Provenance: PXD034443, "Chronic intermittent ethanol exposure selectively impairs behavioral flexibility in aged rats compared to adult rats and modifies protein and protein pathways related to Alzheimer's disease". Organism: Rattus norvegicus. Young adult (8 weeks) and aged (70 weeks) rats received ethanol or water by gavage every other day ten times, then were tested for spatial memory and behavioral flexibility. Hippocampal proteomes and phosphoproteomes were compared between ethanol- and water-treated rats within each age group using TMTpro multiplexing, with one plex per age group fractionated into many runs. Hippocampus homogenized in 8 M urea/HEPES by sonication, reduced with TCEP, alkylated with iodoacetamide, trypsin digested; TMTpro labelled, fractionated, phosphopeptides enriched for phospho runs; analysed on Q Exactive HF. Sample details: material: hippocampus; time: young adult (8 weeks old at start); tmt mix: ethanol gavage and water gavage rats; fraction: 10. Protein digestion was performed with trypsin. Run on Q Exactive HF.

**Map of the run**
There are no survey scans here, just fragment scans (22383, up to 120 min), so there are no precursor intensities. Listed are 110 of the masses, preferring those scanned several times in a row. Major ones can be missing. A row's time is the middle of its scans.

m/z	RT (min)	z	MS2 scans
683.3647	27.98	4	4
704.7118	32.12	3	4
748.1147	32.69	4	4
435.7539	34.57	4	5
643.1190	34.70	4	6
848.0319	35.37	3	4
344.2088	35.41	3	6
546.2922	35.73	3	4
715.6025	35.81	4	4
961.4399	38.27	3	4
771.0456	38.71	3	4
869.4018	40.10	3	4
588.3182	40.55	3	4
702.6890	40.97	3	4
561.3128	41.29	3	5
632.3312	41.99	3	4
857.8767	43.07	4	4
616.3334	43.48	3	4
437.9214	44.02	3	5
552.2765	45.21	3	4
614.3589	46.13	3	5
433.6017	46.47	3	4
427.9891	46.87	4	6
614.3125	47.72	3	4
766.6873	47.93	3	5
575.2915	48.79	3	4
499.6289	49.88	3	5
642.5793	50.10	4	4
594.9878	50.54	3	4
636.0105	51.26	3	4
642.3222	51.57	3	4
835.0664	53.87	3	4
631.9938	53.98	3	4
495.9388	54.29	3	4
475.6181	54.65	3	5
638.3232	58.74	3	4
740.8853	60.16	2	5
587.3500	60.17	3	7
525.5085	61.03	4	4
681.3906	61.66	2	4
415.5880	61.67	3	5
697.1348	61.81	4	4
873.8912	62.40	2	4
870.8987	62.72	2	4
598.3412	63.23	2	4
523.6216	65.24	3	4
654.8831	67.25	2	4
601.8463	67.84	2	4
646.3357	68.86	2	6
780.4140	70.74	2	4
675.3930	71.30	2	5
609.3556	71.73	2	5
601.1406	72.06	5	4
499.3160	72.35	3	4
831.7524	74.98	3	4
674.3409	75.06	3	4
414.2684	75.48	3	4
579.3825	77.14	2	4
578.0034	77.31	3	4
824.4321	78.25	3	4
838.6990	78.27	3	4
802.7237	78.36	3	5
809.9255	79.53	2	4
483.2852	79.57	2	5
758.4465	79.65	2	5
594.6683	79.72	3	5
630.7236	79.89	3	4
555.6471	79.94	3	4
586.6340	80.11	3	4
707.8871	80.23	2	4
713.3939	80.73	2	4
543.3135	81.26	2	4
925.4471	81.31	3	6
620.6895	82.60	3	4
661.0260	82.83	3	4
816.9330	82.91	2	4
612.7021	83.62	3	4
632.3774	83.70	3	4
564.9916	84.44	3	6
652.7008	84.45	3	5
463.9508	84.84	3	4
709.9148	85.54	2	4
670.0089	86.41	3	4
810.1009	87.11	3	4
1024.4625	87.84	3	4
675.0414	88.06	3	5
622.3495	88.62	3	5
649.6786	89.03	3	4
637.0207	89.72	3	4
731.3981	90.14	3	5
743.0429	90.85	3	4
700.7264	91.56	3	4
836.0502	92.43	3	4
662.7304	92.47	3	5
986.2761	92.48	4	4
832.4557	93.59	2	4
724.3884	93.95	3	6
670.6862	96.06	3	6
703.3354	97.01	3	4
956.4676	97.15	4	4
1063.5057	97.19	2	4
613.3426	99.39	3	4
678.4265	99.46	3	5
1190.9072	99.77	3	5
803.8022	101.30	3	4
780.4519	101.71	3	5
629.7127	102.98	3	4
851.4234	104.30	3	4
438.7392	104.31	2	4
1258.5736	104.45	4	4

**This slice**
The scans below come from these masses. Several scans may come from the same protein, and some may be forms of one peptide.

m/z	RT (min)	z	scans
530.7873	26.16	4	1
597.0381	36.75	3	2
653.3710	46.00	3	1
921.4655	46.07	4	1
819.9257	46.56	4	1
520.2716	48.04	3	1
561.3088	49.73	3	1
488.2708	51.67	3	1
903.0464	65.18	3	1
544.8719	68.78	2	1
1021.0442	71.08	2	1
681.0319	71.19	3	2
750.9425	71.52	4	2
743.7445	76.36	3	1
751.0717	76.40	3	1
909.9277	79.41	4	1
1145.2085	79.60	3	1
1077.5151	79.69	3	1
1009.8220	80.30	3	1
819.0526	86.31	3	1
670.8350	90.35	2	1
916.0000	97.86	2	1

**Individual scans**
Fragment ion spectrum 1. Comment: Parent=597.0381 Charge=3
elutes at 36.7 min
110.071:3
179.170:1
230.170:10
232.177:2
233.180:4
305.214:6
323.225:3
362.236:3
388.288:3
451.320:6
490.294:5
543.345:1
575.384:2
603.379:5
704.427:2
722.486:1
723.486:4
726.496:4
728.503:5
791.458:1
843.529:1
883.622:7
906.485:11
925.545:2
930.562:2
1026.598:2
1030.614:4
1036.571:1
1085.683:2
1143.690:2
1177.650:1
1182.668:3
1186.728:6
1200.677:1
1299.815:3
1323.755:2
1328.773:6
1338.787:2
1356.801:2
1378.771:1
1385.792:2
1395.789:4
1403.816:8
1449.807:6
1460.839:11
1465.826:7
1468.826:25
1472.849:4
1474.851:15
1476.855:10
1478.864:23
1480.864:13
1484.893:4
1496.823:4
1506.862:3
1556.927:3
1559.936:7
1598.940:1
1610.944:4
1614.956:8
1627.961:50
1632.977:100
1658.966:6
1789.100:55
Peaks accounted for: 451.320 is y1 +K[+304.2071] | 883.622 is y2 +K[+304.2071] | 1085.683 is y4 +SD | 543.345 is y4^2 | 1186.728 is y5 +T | 1299.815 is y6 +I | 362.236 is b1 +[+304.2071]-G | 490.294 is b2 +Q | 603.379 is b3 +I | 704.427 is b4 +T | 791.458 is b5 +S | 906.485 is b6 +D | 1338.787 is b7 +K[+304.2071] | 575.384 is a3 | 1789.100 is p | 305.214 is cleaved tag
Hits:
#1 [+304.2071]-GQITSDK[+304.2071]K[+304.2071] [90%]

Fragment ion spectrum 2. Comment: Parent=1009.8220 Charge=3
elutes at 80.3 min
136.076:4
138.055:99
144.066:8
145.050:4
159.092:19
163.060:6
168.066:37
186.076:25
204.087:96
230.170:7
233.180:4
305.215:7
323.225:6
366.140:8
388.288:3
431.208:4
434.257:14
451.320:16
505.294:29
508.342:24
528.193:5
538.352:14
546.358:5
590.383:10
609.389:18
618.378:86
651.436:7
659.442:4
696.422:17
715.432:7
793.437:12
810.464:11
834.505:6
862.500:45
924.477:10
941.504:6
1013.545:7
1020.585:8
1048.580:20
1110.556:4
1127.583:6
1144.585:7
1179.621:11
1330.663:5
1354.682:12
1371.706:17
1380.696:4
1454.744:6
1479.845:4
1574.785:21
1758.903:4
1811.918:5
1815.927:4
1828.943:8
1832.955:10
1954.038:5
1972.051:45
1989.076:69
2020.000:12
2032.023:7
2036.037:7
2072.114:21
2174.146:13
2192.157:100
Peaks accounted for: 451.320 is y1 +K[+304.2071] | 508.342 is y2 +G | 609.389 is y3 +T | 696.422 is y4 +S | 810.464 is y5 +N | 941.504 is y6 +M | 1127.583 is y7 +W | 1371.706 is y9 +PF | 434.257 is b1 +[+304.2071]-E | 505.294 is b2 +A | 618.378 is b3 +L | 715.432 is b4 +P | 862.500 is b5 +F | 1048.580 is b6 +W | 1179.621 is b7 +M | 1380.696 is b9 +NS | 793.437 is y5-NH3 | 924.477 is y6-NH3 | 1110.556 is y7-NH3 | 1354.682 is y9-NH3 | 590.383 is a3 | 834.505 is a5 | 1020.585 is a6 | 138.055 is ox HexNAc fragment | 144.066 is ox HexNAc fragment | 168.066 is ox HexNAc-2H2O | 186.076 is ox HexNAc-H2O | 204.087 is ox HexNAc | 366.140 is ox HexHexNAc | 528.193 is ox Hex2HexNAc | 1989.076 is Y0 | 2192.157 is Y1 | 431.208 is int(PFW) | 159.092 is immonium W | 305.215 is cleaved tag
Hits:
#1 [+304.2071]-EALPFWMNSTGK[+304.2071] with an N-glycan of about 1038 Da, composition not settled [90%]

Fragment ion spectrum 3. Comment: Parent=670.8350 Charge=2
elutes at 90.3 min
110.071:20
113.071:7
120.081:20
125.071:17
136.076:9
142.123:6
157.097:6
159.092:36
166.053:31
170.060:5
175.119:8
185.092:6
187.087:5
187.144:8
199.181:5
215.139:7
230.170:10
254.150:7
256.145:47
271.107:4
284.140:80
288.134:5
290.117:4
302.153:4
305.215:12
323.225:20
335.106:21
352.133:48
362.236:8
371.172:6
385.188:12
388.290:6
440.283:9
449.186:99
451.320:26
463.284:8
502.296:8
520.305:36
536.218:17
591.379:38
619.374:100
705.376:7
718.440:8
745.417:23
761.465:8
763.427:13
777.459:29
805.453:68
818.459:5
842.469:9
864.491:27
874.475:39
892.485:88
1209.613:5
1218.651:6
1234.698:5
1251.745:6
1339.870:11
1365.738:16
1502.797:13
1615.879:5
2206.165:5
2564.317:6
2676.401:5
Peaks accounted for: 166.053 is y1 +M[+15.9949] | 352.133 is y2 +W | 449.186 is y3 +P | 536.218 is y4 +S | 362.236 is b1 +[+304.2071]-G | 463.284 is b2 +T | 520.305 is b3 +G | 619.374 is b4 +V | 805.453 is b5 +W | 892.485 is b6 +S | 288.134 is y2-CH4SO | 385.188 is y3-CH4SO | 502.296 is b3-H2O | 874.475 is b6-H2O | 591.379 is a4 | 777.459 is a5 | 864.491 is a6 | 157.097 is int(GV) | 185.092 is int(SP) | 256.145 is int(PW-CO) | 284.140 is int(PW) | 371.172 is int(WSP) | 159.092 is immonium W | 305.215 is cleaved tag
Hits:
#1 [+304.2071]-GTGVWSPWM[+15.9949] [99%]

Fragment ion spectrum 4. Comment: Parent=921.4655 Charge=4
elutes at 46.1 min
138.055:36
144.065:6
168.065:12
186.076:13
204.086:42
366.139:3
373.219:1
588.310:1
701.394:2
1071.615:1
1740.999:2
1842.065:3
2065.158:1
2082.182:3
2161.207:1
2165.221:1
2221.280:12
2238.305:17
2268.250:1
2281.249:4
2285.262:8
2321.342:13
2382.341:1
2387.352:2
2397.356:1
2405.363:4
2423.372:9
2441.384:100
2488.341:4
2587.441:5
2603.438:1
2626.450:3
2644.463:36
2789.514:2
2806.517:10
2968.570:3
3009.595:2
Peaks accounted for: 373.219 is y3 +PTR | 588.310 is y5 +TN | 701.394 is y6 +I | 1071.615 is y10 | 138.055 is ox HexNAc fragment | 144.065 is ox HexNAc fragment | 168.065 is ox HexNAc-2H2O | 186.076 is ox HexNAc-H2O | 204.086 is ox HexNAc | 366.139 is ox HexHexNAc | 2238.305 is Y0 | 2441.384 is Y1 | 2587.441 is Y1+Fuc | 2644.463 is Y2 | 2806.517 is Y3 | 2968.570 is Y4
Hits:
#1 [+304.2071]-GK[+304.2071]AN[+1444.5339]STGTLVITNPTR [90%]

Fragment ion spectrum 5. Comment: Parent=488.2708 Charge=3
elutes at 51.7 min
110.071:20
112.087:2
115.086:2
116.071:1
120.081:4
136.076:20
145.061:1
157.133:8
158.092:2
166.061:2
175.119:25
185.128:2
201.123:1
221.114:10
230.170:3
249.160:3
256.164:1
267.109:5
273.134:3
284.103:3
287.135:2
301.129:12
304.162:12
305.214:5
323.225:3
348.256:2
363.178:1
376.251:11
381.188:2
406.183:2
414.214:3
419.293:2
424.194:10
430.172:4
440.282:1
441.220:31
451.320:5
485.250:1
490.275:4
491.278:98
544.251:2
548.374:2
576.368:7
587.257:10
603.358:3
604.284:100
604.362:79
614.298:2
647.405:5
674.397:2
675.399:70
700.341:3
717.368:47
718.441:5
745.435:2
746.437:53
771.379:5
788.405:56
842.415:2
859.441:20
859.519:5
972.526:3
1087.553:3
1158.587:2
Peaks accounted for: 175.119 is y1 +R | 304.162 is y2 +E | 441.220 is y3 +H | 221.114 is y3^2 | 604.284 is y4 +Y | 717.368 is y5 +I | 788.405 is y6 +A | 859.441 is y7 +A | 972.526 is y8 +L | 1087.553 is y9 +D | 376.251 is b1 +[+304.2071]-A | 491.278 is b2 +D | 604.362 is b3 +L | 675.399 is b4 +A | 746.437 is b5 +A | 859.519 is b6 +I | 158.092 is y1-NH3 | 287.135 is y2-NH3 | 424.194 is y3-NH3 | 587.257 is y4-NH3 | 700.341 is y5-NH3 | 771.379 is y6-NH3 | 842.415 is y7-NH3 | 348.256 is a1 | 576.368 is a3 | 647.405 is a4 | 718.441 is a5 | 157.133 is int(LA-CO) | 185.128 is int(LA) | 256.164 is int(LAA) | 267.109 is int(HE) | 273.134 is int(YH-CO) | 301.129 is int(YH) | 414.214 is int(IYH) | 430.172 is int(YHE) | 485.250 is int(AIYH) | 110.071 is immonium H | 112.087 is immonium R-NH3 | 136.076 is immonium Y | 305.214 is cleaved tag
Hits:
#1 [+304.2071]-ADLAAIYHER [99%]

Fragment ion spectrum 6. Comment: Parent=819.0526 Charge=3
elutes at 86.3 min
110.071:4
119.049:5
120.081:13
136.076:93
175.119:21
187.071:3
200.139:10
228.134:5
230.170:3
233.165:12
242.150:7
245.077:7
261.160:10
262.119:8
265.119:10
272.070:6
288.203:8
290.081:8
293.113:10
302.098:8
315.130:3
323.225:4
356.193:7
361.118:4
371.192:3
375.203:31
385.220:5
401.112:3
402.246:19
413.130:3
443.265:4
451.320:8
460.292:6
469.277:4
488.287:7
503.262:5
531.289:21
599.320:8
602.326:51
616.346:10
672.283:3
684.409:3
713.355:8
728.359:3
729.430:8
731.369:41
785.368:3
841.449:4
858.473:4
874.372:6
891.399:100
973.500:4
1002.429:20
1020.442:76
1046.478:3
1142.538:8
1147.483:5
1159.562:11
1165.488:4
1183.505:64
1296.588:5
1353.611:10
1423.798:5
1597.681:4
Peaks accounted for: 175.119 is y1 +R | 288.203 is y2 +I | 402.246 is y3 +N | 531.289 is y4 +E | 602.326 is y5 +A | 731.369 is y6 +E | 891.399 is y7 +C[+57.0215] | 1020.442 is y8 +E | 1183.505 is y9 +Y | 1296.588 is y10 +L | 1353.611 is y11 +G | 1597.681 is y13 +DE | 261.160 is b2 +IF | 375.203 is b3 +N | 488.287 is b4 +I | 616.346 is b5 +Q | 729.430 is b6 +L | 858.473 is b7 +E | 973.500 is b8 +D | 1159.562 is b10 +EG | 385.220 is y3-NH3 | 713.355 is y6-H2O | 874.372 is y7-NH3 | 1002.429 is y8-H2O | 1165.488 is y9-H2O | 599.320 is b5-NH3 | 841.449 is b7-NH3 | 1142.538 is b10-NH3 | 233.165 is a2 | 460.292 is a4 | 187.071 is int(EG) | 200.139 is int(NI-CO) | 228.134 is int(NI) | 242.150 is int(IQ) | 245.077 is int(ED) | 262.119 is int(FN) | 265.119 is int(YE-CO) | 272.070 is int(EC[+57.0215]-H2O) | 290.081 is int(EC[+57.0215]) | 293.113 is int(YE) | 302.098 is int(DEG) | 315.130 is int(AEN) | 356.193 is int(NIQ) | 361.118 is int(C[+57.0215]EA) | 371.192 is int(QLE) | 469.277 is int(NIQL) | 503.262 is int(FNIQ) | 120.081 is immonium F | 136.076 is immonium Y
Hits:
#1 IFNIQLEDEGLYEC[+57.0215]EAENIR [99%]

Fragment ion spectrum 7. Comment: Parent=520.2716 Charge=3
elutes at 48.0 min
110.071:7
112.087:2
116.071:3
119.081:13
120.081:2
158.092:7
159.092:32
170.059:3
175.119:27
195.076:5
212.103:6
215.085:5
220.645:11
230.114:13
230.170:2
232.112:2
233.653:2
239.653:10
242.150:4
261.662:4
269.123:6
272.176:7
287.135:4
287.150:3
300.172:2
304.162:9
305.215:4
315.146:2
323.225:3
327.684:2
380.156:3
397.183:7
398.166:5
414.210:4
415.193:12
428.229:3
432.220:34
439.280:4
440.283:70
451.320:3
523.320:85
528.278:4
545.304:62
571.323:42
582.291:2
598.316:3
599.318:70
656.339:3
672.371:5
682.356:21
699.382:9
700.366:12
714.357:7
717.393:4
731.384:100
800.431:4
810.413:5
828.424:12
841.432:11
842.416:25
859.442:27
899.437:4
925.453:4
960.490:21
Peaks accounted for: 175.119 is y1 +R | 304.162 is y2 +E | 432.220 is y3 +Q | 545.304 is y4 +I | 731.384 is y5 +W | 859.442 is y6 +Q | 287.150 is y6^3 | 960.490 is y7 +T | 599.318 is b2 +[+304.2071]-YM | 700.366 is b3 +T | 828.424 is b4 +Q | 158.092 is y1-NH3 | 287.135 is y2-NH3 | 414.210 is y3-H2O | 415.193 is y3-NH3 | 528.278 is y4-NH3 | 714.357 is y5-NH3 | 841.432 is y6-H2O | 842.416 is y6-NH3 | 682.356 is b3-H2O | 810.413 is b4-H2O | 440.283 is a1 | 571.323 is a2 | 672.371 is a3 | 800.431 is a4 | 212.103 is int(TQ-H2O) | 230.114 is int(TQ) | 242.150 is int(IQ) | 272.176 is int(WI-CO) | 300.172 is int(WI) | 315.146 is int(QW) | 428.229 is int(QWI) | 112.087 is immonium R-NH3 | 159.092 is immonium W | 305.215 is cleaved tag
Hits:
#1 [+304.2071]-YMTQWIQER [99%]

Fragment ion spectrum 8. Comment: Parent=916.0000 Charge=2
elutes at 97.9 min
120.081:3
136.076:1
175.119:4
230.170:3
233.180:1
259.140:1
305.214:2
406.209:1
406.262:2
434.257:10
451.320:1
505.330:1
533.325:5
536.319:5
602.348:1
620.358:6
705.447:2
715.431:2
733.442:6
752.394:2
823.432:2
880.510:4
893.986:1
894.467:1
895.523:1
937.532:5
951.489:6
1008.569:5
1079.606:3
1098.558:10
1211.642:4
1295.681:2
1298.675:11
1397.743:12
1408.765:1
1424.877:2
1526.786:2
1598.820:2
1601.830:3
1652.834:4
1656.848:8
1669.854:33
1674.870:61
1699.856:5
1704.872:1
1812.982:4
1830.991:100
Peaks accounted for: 175.119 is y1 +R | 536.319 is y4 +LFT | 752.394 is y6 +SE | 823.432 is y7 +A | 894.467 is y8 +A | 951.489 is y9 +G | 1098.558 is y10 +F | 1211.642 is y11 +I | 1298.675 is y12 +S | 1397.743 is y13 +V | 434.257 is b1 +[+304.2071]-E | 533.325 is b2 +V | 620.358 is b3 +S | 733.442 is b4 +I | 880.510 is b5 +F | 937.532 is b6 +G | 1008.569 is b7 +A | 1079.606 is b8 +A | 1295.681 is b10 +SE | 1408.765 is b11 +L | 259.140 is y2-NH3 | 406.209 is y3-NH3 | 602.348 is b3-H2O | 715.431 is b4-H2O | 406.262 is a1 | 505.330 is a2 | 705.447 is a4 | 1830.991 is p | 120.081 is immonium F | 305.214 is cleaved tag
Hits:
#1 [+304.2071]-EVSIFGAASELFTR [99%]

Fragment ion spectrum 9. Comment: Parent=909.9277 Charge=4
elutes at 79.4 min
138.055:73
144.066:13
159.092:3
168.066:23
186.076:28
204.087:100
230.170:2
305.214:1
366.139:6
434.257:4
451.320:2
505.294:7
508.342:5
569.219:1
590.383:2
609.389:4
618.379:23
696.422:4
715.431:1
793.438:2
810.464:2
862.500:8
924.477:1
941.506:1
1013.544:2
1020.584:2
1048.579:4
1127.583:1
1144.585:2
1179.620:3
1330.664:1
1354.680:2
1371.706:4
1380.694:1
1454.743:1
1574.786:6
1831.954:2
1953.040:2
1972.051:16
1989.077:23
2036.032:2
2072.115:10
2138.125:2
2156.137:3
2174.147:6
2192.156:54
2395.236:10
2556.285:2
Peaks accounted for: 451.320 is y1 +K[+304.2071] | 508.342 is y2 +G | 609.389 is y3 +T | 696.422 is y4 +S | 810.464 is y5 +N | 941.506 is y6 +M | 1127.583 is y7 +W | 1371.706 is y9 +PF | 434.257 is b1 +[+304.2071]-E | 505.294 is b2 +A | 618.379 is b3 +L | 715.431 is b4 +P | 862.500 is b5 +F | 1048.579 is b6 +W | 1179.620 is b7 +M | 1380.694 is b9 +NS | 793.438 is y5-NH3 | 924.477 is y6-NH3 | 1354.680 is y9-NH3 | 590.383 is a3 | 1020.584 is a6 | 138.055 is ox HexNAc fragment | 144.066 is ox HexNAc fragment | 168.066 is ox HexNAc-2H2O | 186.076 is ox HexNAc-H2O | 204.087 is ox HexNAc | 366.139 is ox HexHexNAc | 1989.077 is Y0 | 2192.156 is Y1 | 2395.236 is Y2 | 159.092 is immonium W | 305.214 is cleaved tag
Hits:
#1 [+304.2071]-EALPFWMNSTGK[+304.2071] plus an N-glycan near 1648 Da; its composition is open [90%]

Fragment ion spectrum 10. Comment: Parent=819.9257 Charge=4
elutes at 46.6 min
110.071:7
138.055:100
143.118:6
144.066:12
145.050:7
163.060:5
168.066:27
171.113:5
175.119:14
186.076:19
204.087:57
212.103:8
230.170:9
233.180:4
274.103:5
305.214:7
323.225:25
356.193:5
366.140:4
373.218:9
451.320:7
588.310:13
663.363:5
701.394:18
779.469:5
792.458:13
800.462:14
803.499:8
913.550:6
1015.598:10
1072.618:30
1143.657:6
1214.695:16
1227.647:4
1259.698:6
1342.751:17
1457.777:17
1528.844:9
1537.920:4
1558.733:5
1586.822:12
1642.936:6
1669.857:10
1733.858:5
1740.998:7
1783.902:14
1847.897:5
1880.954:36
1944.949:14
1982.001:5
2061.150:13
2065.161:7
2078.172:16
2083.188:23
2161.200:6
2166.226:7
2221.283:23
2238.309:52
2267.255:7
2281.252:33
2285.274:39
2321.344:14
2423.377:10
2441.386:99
Peaks accounted for: 175.119 is y1 +R | 373.218 is y3 +PT | 588.310 is y5 +TN | 701.394 is y6 +I | 800.462 is y7 +V | 913.550 is y8 +L | 1259.698 is y12 | 1537.920 is b10 | 356.193 is y3-NH3 | 138.055 is ox HexNAc fragment | 144.066 is ox HexNAc fragment | 168.066 is ox HexNAc-2H2O | 186.076 is ox HexNAc-H2O | 204.087 is ox HexNAc | 366.140 is ox HexHexNAc | 2238.309 is Y0 | 2441.386 is Y1 | 212.103 is int(NP) | 305.214 is cleaved tag
Hits:
#1 [+304.2071]-GK[+304.2071]ANSTGTLVITNPTR, glycosylated (about 1038 Da of glycan, composition uncertain) [90%]

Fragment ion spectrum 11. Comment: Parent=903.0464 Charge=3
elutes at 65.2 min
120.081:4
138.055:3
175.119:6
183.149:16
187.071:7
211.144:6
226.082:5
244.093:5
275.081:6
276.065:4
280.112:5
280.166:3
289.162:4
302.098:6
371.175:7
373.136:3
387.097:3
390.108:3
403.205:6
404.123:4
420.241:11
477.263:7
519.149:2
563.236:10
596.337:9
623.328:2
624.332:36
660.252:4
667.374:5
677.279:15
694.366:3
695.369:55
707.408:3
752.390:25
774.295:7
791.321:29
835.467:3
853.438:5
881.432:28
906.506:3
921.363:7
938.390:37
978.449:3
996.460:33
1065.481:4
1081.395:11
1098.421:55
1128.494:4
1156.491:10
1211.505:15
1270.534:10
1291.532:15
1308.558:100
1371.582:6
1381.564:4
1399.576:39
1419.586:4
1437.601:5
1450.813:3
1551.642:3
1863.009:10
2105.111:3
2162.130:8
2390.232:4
Peaks accounted for: 175.119 is y1 +R | 289.162 is y2 +N | 403.205 is y3 +N | 563.236 is y4 +C[+57.0215] | 677.279 is y5 +N | 791.321 is y6 +N | 938.390 is y7 +F | 1098.421 is y8 +C[+57.0215] | 1211.505 is y9 +L | 1308.558 is y10 +P | 1437.601 is y11 +E | 1551.642 is y12 +N | 420.241 is b1 +[+304.2071]-D | 477.263 is b2 +G | 624.332 is b3 +F | 695.369 is b4 +A | 752.390 is b5 +G | 881.432 is b6 +E | 996.460 is b7 +D | 1156.491 is b8 +C[+57.0215] | 1270.534 is b9 +N | 1399.576 is b10 +E | 660.252 is y5-NH3 | 774.295 is y6-NH3 | 921.363 is y7-NH3 | 1081.395 is y8-NH3 | 1291.532 is y10-NH3 | 1419.586 is y11-H2O | 978.449 is b7-H2O | 1381.564 is b10-H2O | 596.337 is a3 | 667.374 is a4 | 853.438 is a6 | 1128.494 is a8 | 1371.582 is a10 | 183.149 is int(PL-CO) | 187.071 is int(GE) | 211.144 is int(PL) | 226.082 is int(NE-H2O) | 244.093 is int(NE) | 275.081 is int(C[+57.0215]N) | 276.065 is int(DC[+57.0215]) | 302.098 is int(GED) | 371.175 is int(PLC[+57.0215]) | 373.136 is int(AGED) | 390.108 is int(DC[+57.0215]N) | 404.123 is int(C[+57.0215]NE) | 519.149 is int(EDC[+57.0215]N) | 120.081 is immonium F
Hits:
#1 [+304.2071]-DGFAGEDC[+57.0215]NEPLC[+57.0215]FNNC[+57.0215]NNR [99%]

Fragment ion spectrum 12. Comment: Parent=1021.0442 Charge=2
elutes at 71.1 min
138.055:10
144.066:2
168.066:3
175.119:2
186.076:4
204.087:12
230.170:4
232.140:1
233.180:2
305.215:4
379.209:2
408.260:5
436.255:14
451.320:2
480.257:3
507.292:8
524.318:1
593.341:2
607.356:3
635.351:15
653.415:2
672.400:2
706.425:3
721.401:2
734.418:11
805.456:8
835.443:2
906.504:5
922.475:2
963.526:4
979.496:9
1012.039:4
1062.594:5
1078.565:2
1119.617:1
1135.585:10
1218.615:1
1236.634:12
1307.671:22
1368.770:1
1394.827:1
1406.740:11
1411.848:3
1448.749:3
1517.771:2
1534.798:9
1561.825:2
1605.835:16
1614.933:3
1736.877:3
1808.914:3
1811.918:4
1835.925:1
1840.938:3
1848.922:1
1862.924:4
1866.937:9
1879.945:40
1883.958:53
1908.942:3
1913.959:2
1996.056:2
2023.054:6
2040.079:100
Peaks accounted for: 175.119 is y1 +R | 232.140 is y2 +G | 379.209 is y3 +F | 480.257 is y4 +T | 593.341 is y5 +I | 721.401 is y6 +Q | 835.443 is y7 +N | 922.475 is y8 +S | 979.496 is y9 +G | 1078.565 is y10 +V | 1135.585 is y11 +G | 1236.634 is y12 +T | 1307.671 is y13 +A | 1406.740 is y14 +V | 1534.798 is y15 +Q | 1605.835 is y16 +A | 436.255 is b1 +[+304.2071]-M | 507.292 is b2 +A | 635.351 is b3 +Q | 734.418 is b4 +V | 805.456 is b5 +A | 906.504 is b6 +T | 963.526 is b7 +G | 1062.594 is b8 +V | 1119.617 is b9 +G | 1448.749 is b12 +SNQ | 1561.825 is b13 +I | 1218.615 is y12-H2O | 1517.771 is y15-NH3 | 408.260 is a1 | 607.356 is a3 | 706.425 is a4 | 1012.039 is p-H2O^2 | 305.215 is cleaved tag
Hits:
#1 [+304.2071]-MAQVATGVGSNQITFGR [99%]

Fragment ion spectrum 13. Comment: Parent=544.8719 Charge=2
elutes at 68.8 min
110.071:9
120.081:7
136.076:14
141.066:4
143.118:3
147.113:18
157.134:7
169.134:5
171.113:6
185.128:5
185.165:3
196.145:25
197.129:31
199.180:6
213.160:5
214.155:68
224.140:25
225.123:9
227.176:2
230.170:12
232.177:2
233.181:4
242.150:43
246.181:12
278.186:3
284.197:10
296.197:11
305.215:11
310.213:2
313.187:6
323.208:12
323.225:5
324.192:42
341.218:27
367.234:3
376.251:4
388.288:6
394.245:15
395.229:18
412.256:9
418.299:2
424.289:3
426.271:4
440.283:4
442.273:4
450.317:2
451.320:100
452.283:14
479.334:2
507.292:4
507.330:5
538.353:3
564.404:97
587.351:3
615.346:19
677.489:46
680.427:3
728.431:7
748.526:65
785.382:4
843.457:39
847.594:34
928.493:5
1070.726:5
Peaks accounted for: 451.320 is y1 +K[+304.2071] | 564.404 is y2 +L | 677.489 is y3 +L | 748.526 is y4 +A | 847.594 is y5 +V | 242.150 is b2 +QL | 341.218 is b3 +V | 412.256 is b4 +A | 224.140 is b2-H2O | 225.123 is b2-NH3 | 323.208 is b3-H2O | 324.192 is b3-NH3 | 394.245 is b4-H2O | 395.229 is b4-NH3 | 507.330 is b5-H2O | 214.155 is a2 | 143.118 is int(VA-CO) | 157.134 is int(AL-CO) | 171.113 is int(VA) | 185.128 is int(AL) | 185.165 is int(LV-CO) | 199.180 is int(LL-CO) | 213.160 is int(LV) | 227.176 is int(LL) | 284.197 is int(LVA) | 305.215 is cleaved tag
Hits:
#1 QLVALLK[+304.2071] [99%]

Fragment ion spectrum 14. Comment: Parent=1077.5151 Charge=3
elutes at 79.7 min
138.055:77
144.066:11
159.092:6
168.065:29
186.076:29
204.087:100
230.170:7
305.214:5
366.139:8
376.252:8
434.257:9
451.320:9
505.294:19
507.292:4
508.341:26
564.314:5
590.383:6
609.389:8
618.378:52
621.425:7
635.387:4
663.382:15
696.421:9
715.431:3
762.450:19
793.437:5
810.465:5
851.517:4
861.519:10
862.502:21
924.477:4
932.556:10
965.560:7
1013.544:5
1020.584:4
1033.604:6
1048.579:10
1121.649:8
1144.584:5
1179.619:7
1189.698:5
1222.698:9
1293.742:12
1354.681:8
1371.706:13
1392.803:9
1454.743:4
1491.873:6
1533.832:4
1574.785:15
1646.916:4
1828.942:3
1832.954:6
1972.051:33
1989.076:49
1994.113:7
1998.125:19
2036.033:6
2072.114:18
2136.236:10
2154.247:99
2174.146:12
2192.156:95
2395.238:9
Peaks accounted for: 451.320 is y1 +K[+304.2071] | 508.341 is y2 +G | 609.389 is y3 +T | 696.421 is y4 +S | 810.465 is y5 +N | 1371.706 is y9 | 434.257 is b1 +[+304.2071]-E | 505.294 is b2 +A | 618.378 is b3 +L | 715.431 is b4 +P | 862.502 is b5 +F | 1048.579 is b6 +W | 1179.619 is b7 +M | 793.437 is y5-NH3 | 924.477 is y6-NH3 | 1354.681 is y9-NH3 | 590.383 is a3 | 1020.584 is a6 | 138.055 is ox HexNAc fragment | 144.066 is ox HexNAc fragment | 168.065 is ox HexNAc-2H2O | 186.076 is ox HexNAc-H2O | 204.087 is ox HexNAc | 366.139 is ox HexHexNAc | 1989.076 is Y0 | 2192.156 is Y1 | 2395.238 is Y2 | 159.092 is immonium W | 305.214 is cleaved tag
Hits:
#1 [+304.2071]-EALPFWMN[+1241.4545]STGK[+304.2071] [90%]

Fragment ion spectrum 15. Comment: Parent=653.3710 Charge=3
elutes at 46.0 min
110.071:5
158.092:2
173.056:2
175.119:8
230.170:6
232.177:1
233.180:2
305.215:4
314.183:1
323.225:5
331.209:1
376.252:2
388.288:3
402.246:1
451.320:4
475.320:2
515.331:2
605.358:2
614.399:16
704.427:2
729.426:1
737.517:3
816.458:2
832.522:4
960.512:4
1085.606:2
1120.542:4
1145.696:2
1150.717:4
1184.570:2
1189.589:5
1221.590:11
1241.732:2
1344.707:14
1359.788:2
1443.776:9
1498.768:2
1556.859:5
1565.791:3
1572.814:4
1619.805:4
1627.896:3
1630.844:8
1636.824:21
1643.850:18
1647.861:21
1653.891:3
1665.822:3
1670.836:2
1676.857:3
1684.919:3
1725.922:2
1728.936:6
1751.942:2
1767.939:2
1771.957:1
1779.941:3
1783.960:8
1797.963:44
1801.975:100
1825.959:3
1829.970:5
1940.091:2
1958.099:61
Peaks accounted for: 175.119 is y1 +R | 331.209 is y3 +GV | 402.246 is y4 +A | 515.331 is y5 +L | 614.399 is y6 +V | 729.426 is y7 +D | 816.458 is y8 +S | 960.512 is y10 +GS | 1120.542 is y11 +C[+57.0215] | 1221.590 is y12 +T | 737.517 is b1 +[+304.2071]-K[+304.2071] | 1344.707 is b7 | 1443.776 is b8 +V | 1556.859 is b9 +L | 1627.896 is b10 +A | 1684.919 is b11 +G | 158.092 is y1-NH3 | 314.183 is y3-NH3 | 1958.099 is p | 305.215 is cleaved tag
Hits:
#1 [+304.2071]-K[+304.2071]TC[+57.0215]GSSDVLAGVR [99%]

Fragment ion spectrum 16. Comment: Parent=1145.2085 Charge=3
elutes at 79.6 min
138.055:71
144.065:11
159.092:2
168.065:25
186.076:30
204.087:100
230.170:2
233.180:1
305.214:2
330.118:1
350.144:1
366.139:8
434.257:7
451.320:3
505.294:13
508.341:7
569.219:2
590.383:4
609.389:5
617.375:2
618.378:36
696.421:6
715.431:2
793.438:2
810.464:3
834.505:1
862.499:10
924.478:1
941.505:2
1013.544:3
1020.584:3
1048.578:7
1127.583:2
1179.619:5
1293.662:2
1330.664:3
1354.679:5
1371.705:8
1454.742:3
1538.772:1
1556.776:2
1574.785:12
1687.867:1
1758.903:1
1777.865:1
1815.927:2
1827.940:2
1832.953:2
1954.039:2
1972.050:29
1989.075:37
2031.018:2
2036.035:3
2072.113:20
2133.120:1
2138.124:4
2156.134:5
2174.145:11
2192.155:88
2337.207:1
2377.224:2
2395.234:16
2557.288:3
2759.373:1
Peaks accounted for: 451.320 is y1 +K[+304.2071] | 508.341 is y2 +G | 609.389 is y3 +T | 696.421 is y4 +S | 810.464 is y5 +N | 941.505 is y6 +M | 1127.583 is y7 +W | 1371.705 is y9 +PF | 434.257 is b1 +[+304.2071]-E | 505.294 is b2 +A | 618.378 is b3 +L | 715.431 is b4 +P | 862.499 is b5 +F | 1048.578 is b6 +W | 1179.619 is b7 +M | 1293.662 is b8 +N | 1538.772 is b11 +STG | 793.438 is y5-NH3 | 924.478 is y6-NH3 | 1354.679 is y9-NH3 | 590.383 is a3 | 834.505 is a5 | 1020.584 is a6 | 138.055 is ox HexNAc fragment | 144.065 is ox HexNAc fragment | 168.065 is ox HexNAc-2H2O | 186.076 is ox HexNAc-H2O | 204.087 is ox HexNAc | 366.139 is ox HexHexNAc | 1989.075 is Y0 | 2192.155 is Y1 | 2395.234 is Y2 | 2557.288 is Y3 | 159.092 is immonium W | 305.214 is cleaved tag
Hits:
#1 [+304.2071]-EALPFWMNSTGK[+304.2071] plus an N-glycan near 1445 Da; its composition is open [90%]

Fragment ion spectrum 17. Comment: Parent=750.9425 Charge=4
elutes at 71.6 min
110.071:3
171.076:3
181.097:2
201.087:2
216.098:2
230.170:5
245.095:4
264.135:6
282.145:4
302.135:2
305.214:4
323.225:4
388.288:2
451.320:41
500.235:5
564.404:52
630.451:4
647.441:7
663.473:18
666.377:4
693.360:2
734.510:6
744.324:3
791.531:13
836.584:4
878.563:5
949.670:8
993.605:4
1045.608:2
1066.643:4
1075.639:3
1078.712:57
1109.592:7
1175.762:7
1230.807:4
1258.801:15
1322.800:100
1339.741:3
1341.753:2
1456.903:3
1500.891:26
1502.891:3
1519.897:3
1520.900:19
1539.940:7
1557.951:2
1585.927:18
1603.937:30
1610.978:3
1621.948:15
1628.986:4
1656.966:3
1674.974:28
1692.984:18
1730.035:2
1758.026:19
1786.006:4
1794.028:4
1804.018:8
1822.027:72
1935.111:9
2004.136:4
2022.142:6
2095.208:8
Peaks accounted for: 451.320 is y1 +K[+304.2071] | 564.404 is y2 +L | 663.473 is y3 +V | 734.510 is y4 +A | 791.531 is y5 +G | 878.563 is y6 +S | 1066.643 is y8 +ST | 836.584 is b2 +[+304.2071]-K[+304.2071]V | 949.670 is b3 +L | 1078.712 is b4 +E | 1175.762 is b5 +P | 1322.800 is b6 +M[+15.9949] | 1520.900 is b8 +PT | 1621.948 is b9 +T | 1692.984 is b10 +A | 1822.027 is b11 +E | 1935.111 is b12 +I | 2022.142 is b13 +S | 1258.801 is b6-CH4SO | 1456.903 is b8-CH4SO | 1502.891 is b8-H2O | 1557.951 is b9-CH4SO | 1603.937 is b9-H2O | 1628.986 is b10-CH4SO | 1674.974 is b10-H2O | 1758.026 is b11-CH4SO | 1804.018 is b11-H2O | 2004.136 is b13-H2O | 1794.028 is a11 | 201.087 is int(AE) | 216.098 is int(SGA) | 245.095 is int(PM[+15.9949]) | 302.135 is int(TAE) | 500.235 is int(PTTAE) | 305.214 is cleaved tag
Hits:
#1 [+304.2071]-K[+304.2071]VLEPM[+15.9949]PTTAEISTSGAVLK[+304.2071] [99%]

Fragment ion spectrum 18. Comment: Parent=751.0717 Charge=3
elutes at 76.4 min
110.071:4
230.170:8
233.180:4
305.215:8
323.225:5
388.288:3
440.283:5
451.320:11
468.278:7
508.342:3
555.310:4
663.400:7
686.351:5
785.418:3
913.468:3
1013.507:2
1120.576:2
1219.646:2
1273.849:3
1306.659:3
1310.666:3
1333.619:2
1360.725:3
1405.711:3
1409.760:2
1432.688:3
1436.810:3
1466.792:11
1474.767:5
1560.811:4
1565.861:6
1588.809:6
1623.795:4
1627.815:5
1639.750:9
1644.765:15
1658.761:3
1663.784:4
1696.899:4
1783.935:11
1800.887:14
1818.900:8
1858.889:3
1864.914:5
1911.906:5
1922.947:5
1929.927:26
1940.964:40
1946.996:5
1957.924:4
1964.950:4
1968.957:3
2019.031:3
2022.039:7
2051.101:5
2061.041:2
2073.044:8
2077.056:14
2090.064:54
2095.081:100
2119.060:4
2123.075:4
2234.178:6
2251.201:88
Peaks accounted for: none made
Hits: no peptide assigned

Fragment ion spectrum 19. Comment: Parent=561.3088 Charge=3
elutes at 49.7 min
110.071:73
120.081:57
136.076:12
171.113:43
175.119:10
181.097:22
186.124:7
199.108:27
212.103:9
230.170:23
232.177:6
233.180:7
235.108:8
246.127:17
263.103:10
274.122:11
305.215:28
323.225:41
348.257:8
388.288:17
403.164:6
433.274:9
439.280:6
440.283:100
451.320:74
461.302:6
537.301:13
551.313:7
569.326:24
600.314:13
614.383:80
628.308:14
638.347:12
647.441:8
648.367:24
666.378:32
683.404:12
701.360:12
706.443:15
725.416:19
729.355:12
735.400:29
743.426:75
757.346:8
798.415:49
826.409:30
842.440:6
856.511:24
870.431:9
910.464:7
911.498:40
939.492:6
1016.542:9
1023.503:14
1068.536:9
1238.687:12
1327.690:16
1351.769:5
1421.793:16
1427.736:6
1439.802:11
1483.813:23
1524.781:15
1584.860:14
Peaks accounted for: 451.320 is y1 +K[+304.2071] | 614.383 is y2 +Y | 743.426 is y3 +E | 856.511 is y4 +L | 1016.542 is y5 +C[+57.0215] | 666.378 is b3 +[+304.2071]-PTY | 826.409 is b4 +C[+57.0215] | 939.492 is b5 +L | 1068.536 is b6 +E | 725.416 is y3-H2O | 648.367 is b3-H2O | 798.415 is a4 | 911.498 is a5 | 403.164 is int(C[+57.0215]LE) | 136.076 is immonium Y | 305.215 is cleaved tag
Hits:
#1 [+304.2071]-PTYC[+57.0215]LEYK[+304.2071] [99%]

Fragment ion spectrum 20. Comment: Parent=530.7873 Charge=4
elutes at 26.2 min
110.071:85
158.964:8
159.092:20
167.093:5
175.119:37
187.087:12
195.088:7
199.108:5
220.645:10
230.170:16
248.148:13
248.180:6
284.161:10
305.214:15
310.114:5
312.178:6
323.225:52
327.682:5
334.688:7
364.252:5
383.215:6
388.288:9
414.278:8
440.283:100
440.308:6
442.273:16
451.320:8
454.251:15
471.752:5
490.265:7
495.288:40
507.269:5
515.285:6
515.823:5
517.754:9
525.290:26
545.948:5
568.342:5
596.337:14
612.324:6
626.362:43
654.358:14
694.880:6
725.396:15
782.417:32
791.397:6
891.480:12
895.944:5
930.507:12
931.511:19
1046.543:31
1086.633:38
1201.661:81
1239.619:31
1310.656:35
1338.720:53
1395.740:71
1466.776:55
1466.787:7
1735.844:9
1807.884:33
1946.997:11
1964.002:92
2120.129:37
Peaks accounted for: 175.119 is y1 +R | 312.178 is y2 +H | 383.215 is y3 +A | 454.251 is y4 +A | 525.290 is y5 +A | 1086.633 is y7 +K[+304.2071]E | 1201.661 is y8 +D | 1338.720 is y9 +H | 1395.740 is y10 +G | 1466.776 is y11 +A | 654.358 is b2 +[+304.2071]-YW | 725.396 is b3 +A | 782.417 is b4 +G | 517.754 is b6^2 +HD | 440.283 is a1 | 626.362 is a2 | 2120.129 is p | 167.093 is int(GH-CO) | 195.088 is int(GH) | 310.114 is int(GHD) | 110.071 is immonium H | 159.092 is immonium W | 305.214 is cleaved tag
Hits:
#1 [+304.2071]-YWAGHDK[+304.2071]EAAAHR [99%]

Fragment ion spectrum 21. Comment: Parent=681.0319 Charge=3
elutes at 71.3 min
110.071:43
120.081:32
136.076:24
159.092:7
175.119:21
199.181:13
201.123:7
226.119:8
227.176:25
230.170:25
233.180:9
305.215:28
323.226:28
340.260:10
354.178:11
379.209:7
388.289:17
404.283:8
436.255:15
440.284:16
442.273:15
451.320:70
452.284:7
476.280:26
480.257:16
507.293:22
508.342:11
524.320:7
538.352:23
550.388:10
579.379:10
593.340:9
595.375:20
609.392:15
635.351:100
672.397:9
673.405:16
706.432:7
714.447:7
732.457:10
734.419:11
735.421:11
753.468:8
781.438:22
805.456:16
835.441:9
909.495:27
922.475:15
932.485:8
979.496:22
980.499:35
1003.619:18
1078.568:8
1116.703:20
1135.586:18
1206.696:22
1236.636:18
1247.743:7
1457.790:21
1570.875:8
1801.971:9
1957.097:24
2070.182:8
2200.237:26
Same neutral mass as scan 12, at another charge and at about the same time. Shared peaks include that scan's y4, y5, y7, y8, y9, y10, y11 and y12.
Peaks accounted for: 175.119 is y1 +R | 379.209 is y3 +FG | 480.257 is y4 +T | 593.340 is y5 +I | 835.441 is y7 +NQ | 922.475 is y8 +S | 979.496 is y9 +G | 1078.568 is y10 +V | 1135.586 is y11 +G | 1236.636 is y12 +T | 436.255 is b1 +[+304.2071]-M | 507.293 is b2 +A | 635.351 is b3 +Q | 734.419 is b4 +V | 805.456 is b5 +A | 120.081 is immonium F | 305.215 is cleaved tag
Hits:
#1 [+304.2071]-MAQVATGVGSNQITFGR [99%]

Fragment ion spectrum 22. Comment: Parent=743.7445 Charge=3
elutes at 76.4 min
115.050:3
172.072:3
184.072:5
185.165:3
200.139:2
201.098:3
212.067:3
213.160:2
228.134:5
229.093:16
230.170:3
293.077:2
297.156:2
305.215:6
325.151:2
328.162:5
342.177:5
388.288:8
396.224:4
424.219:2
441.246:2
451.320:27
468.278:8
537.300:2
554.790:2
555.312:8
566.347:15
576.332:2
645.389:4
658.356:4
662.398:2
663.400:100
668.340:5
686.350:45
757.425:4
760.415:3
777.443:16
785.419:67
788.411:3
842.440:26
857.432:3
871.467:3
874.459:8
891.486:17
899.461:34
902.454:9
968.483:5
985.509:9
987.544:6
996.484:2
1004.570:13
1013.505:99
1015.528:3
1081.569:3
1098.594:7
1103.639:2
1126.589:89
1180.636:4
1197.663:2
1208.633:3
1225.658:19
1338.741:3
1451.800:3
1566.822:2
Peaks accounted for: 451.320 is y1 +K[+304.2071] | 566.347 is y2 +D | 663.400 is y3 +P | 777.443 is y4 +N | 891.486 is y5 +N | 1004.570 is y6 +I | 1103.639 is y7 +V | 468.278 is b1 +[+304.2071]-Y | 555.312 is b2 +S | 686.350 is b3 +M | 785.419 is b4 +V | 842.440 is b5 +G | 899.461 is b6 +G | 1013.505 is b7 +N | 1126.589 is b8 +L | 1225.658 is b9 +V | 1338.741 is b10 +I | 1566.822 is b12 +NN | 645.389 is y3-H2O | 760.415 is y4-NH3 | 874.459 is y5-NH3 | 987.544 is y6-NH3 | 537.300 is b2-H2O | 668.340 is b3-H2O | 996.484 is b7-NH3 | 1208.633 is b9-NH3 | 658.356 is a3 | 757.425 is a4 | 871.467 is a6 | 985.509 is a7 | 1098.594 is a8 | 1197.663 is a9 | 115.050 is int(GG) | 172.072 is int(GN) | 185.165 is int(LV-CO) | 200.139 is int(NL-CO) | 201.098 is int(NN-CO) | 213.160 is int(LV) | 228.134 is int(NL) | 229.093 is int(NN) | 328.162 is int(VGGN) | 342.177 is int(INN) | 441.246 is int(VINN) | 305.215 is cleaved tag
Hits:
#1 [+304.2071]-YSMVGGNLVINNPDK[+304.2071] [99%]

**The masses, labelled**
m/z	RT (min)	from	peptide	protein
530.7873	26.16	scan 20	[+304.2071]-YWAGHDK[+304.2071]EAAAHR	Cntn1
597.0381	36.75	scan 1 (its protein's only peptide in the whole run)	[+304.2071]-GQITSDK[+304.2071]K[+304.2071]	Kcnq5 (rests on one peptide)
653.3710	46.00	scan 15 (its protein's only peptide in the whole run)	[+304.2071]-K[+304.2071]TC[+57.0215]GSSDVLAGVR	Dgkq (rests on one peptide)
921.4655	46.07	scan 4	[+304.2071]-GK[+304.2071]AN[+1444.5339]STGTLVITNPTR	Cntn1
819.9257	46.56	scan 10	[+304.2071]-GK[+304.2071]ANSTGTLVITNPTR carrying about 1038 Da of N-glycan of unsettled composition	Cntn1
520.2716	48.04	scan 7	[+304.2071]-YMTQWIQER	Enpp6
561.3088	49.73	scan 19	[+304.2071]-PTYC[+57.0215]LEYK[+304.2071]	Enpp6
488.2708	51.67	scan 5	[+304.2071]-ADLAAIYHER	Enpp6
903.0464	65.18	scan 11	[+304.2071]-DGFAGEDC[+57.0215]NEPLC[+57.0215]FNNC[+57.0215]NNR	Tnc
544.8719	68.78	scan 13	QLVALLK[+304.2071]	Epn2
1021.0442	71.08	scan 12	[+304.2071]-MAQVATGVGSNQITFGR	Epn2
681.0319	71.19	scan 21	[+304.2071]-MAQVATGVGSNQITFGR	Epn2
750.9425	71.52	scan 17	[+304.2071]-K[+304.2071]VLEPM[+15.9949]PTTAEISTSGAVLK[+304.2071]	Cntn1
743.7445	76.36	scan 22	[+304.2071]-YSMVGGNLVINNPDK[+304.2071]	Cntn1
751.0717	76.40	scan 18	not assigned	-
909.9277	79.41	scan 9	[+304.2071]-EALPFWMNSTGK[+304.2071] carrying about 1648 Da of N-glycan of unsettled composition	Enpp6
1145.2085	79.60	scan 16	[+304.2071]-EALPFWMNSTGK[+304.2071] carrying about 1445 Da of N-glycan of unsettled composition	Enpp6
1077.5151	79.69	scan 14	[+304.2071]-EALPFWMN[+1241.4545]STGK[+304.2071]	Enpp6
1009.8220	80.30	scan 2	[+304.2071]-EALPFWMNSTGK[+304.2071], glycosylated (about 1038 Da of glycan, composition uncertain)	Enpp6
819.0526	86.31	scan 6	IFNIQLEDEGLYEC[+57.0215]EAENIR	Cntn1
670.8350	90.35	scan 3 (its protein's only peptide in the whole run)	[+304.2071]-GTGVWSPWM[+15.9949]	Arsb (rests on one peptide)
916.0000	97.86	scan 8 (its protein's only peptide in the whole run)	[+304.2071]-EVSIFGAASELFTR	Hmgcl (rests on one peptide)

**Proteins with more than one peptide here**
- Scans 2, 5, 7, 9, 14, 16 and 19: 4 peptides of Glycerophosphocholine cholinephosphodiesterase ENPP6 (Enpp6, B0BND0). These scans cover residues 151-158, 182-191, 219-227 and 334-345 of its 440 residues.
- Scans 4, 6, 10, 17, 20 and 22: 5 peptides of Contactin-1 (Cntn1, Q63198). These scans cover residues 91-105, 277-316, 491-506 and 846-858 of its 1021 residues.
- Scans 12, 13 and 21: 2 peptides of Epsin-2 (Epn2, Q9Z1Z3). These scans cover residues 129-135 and 154-170 of its 583 residues.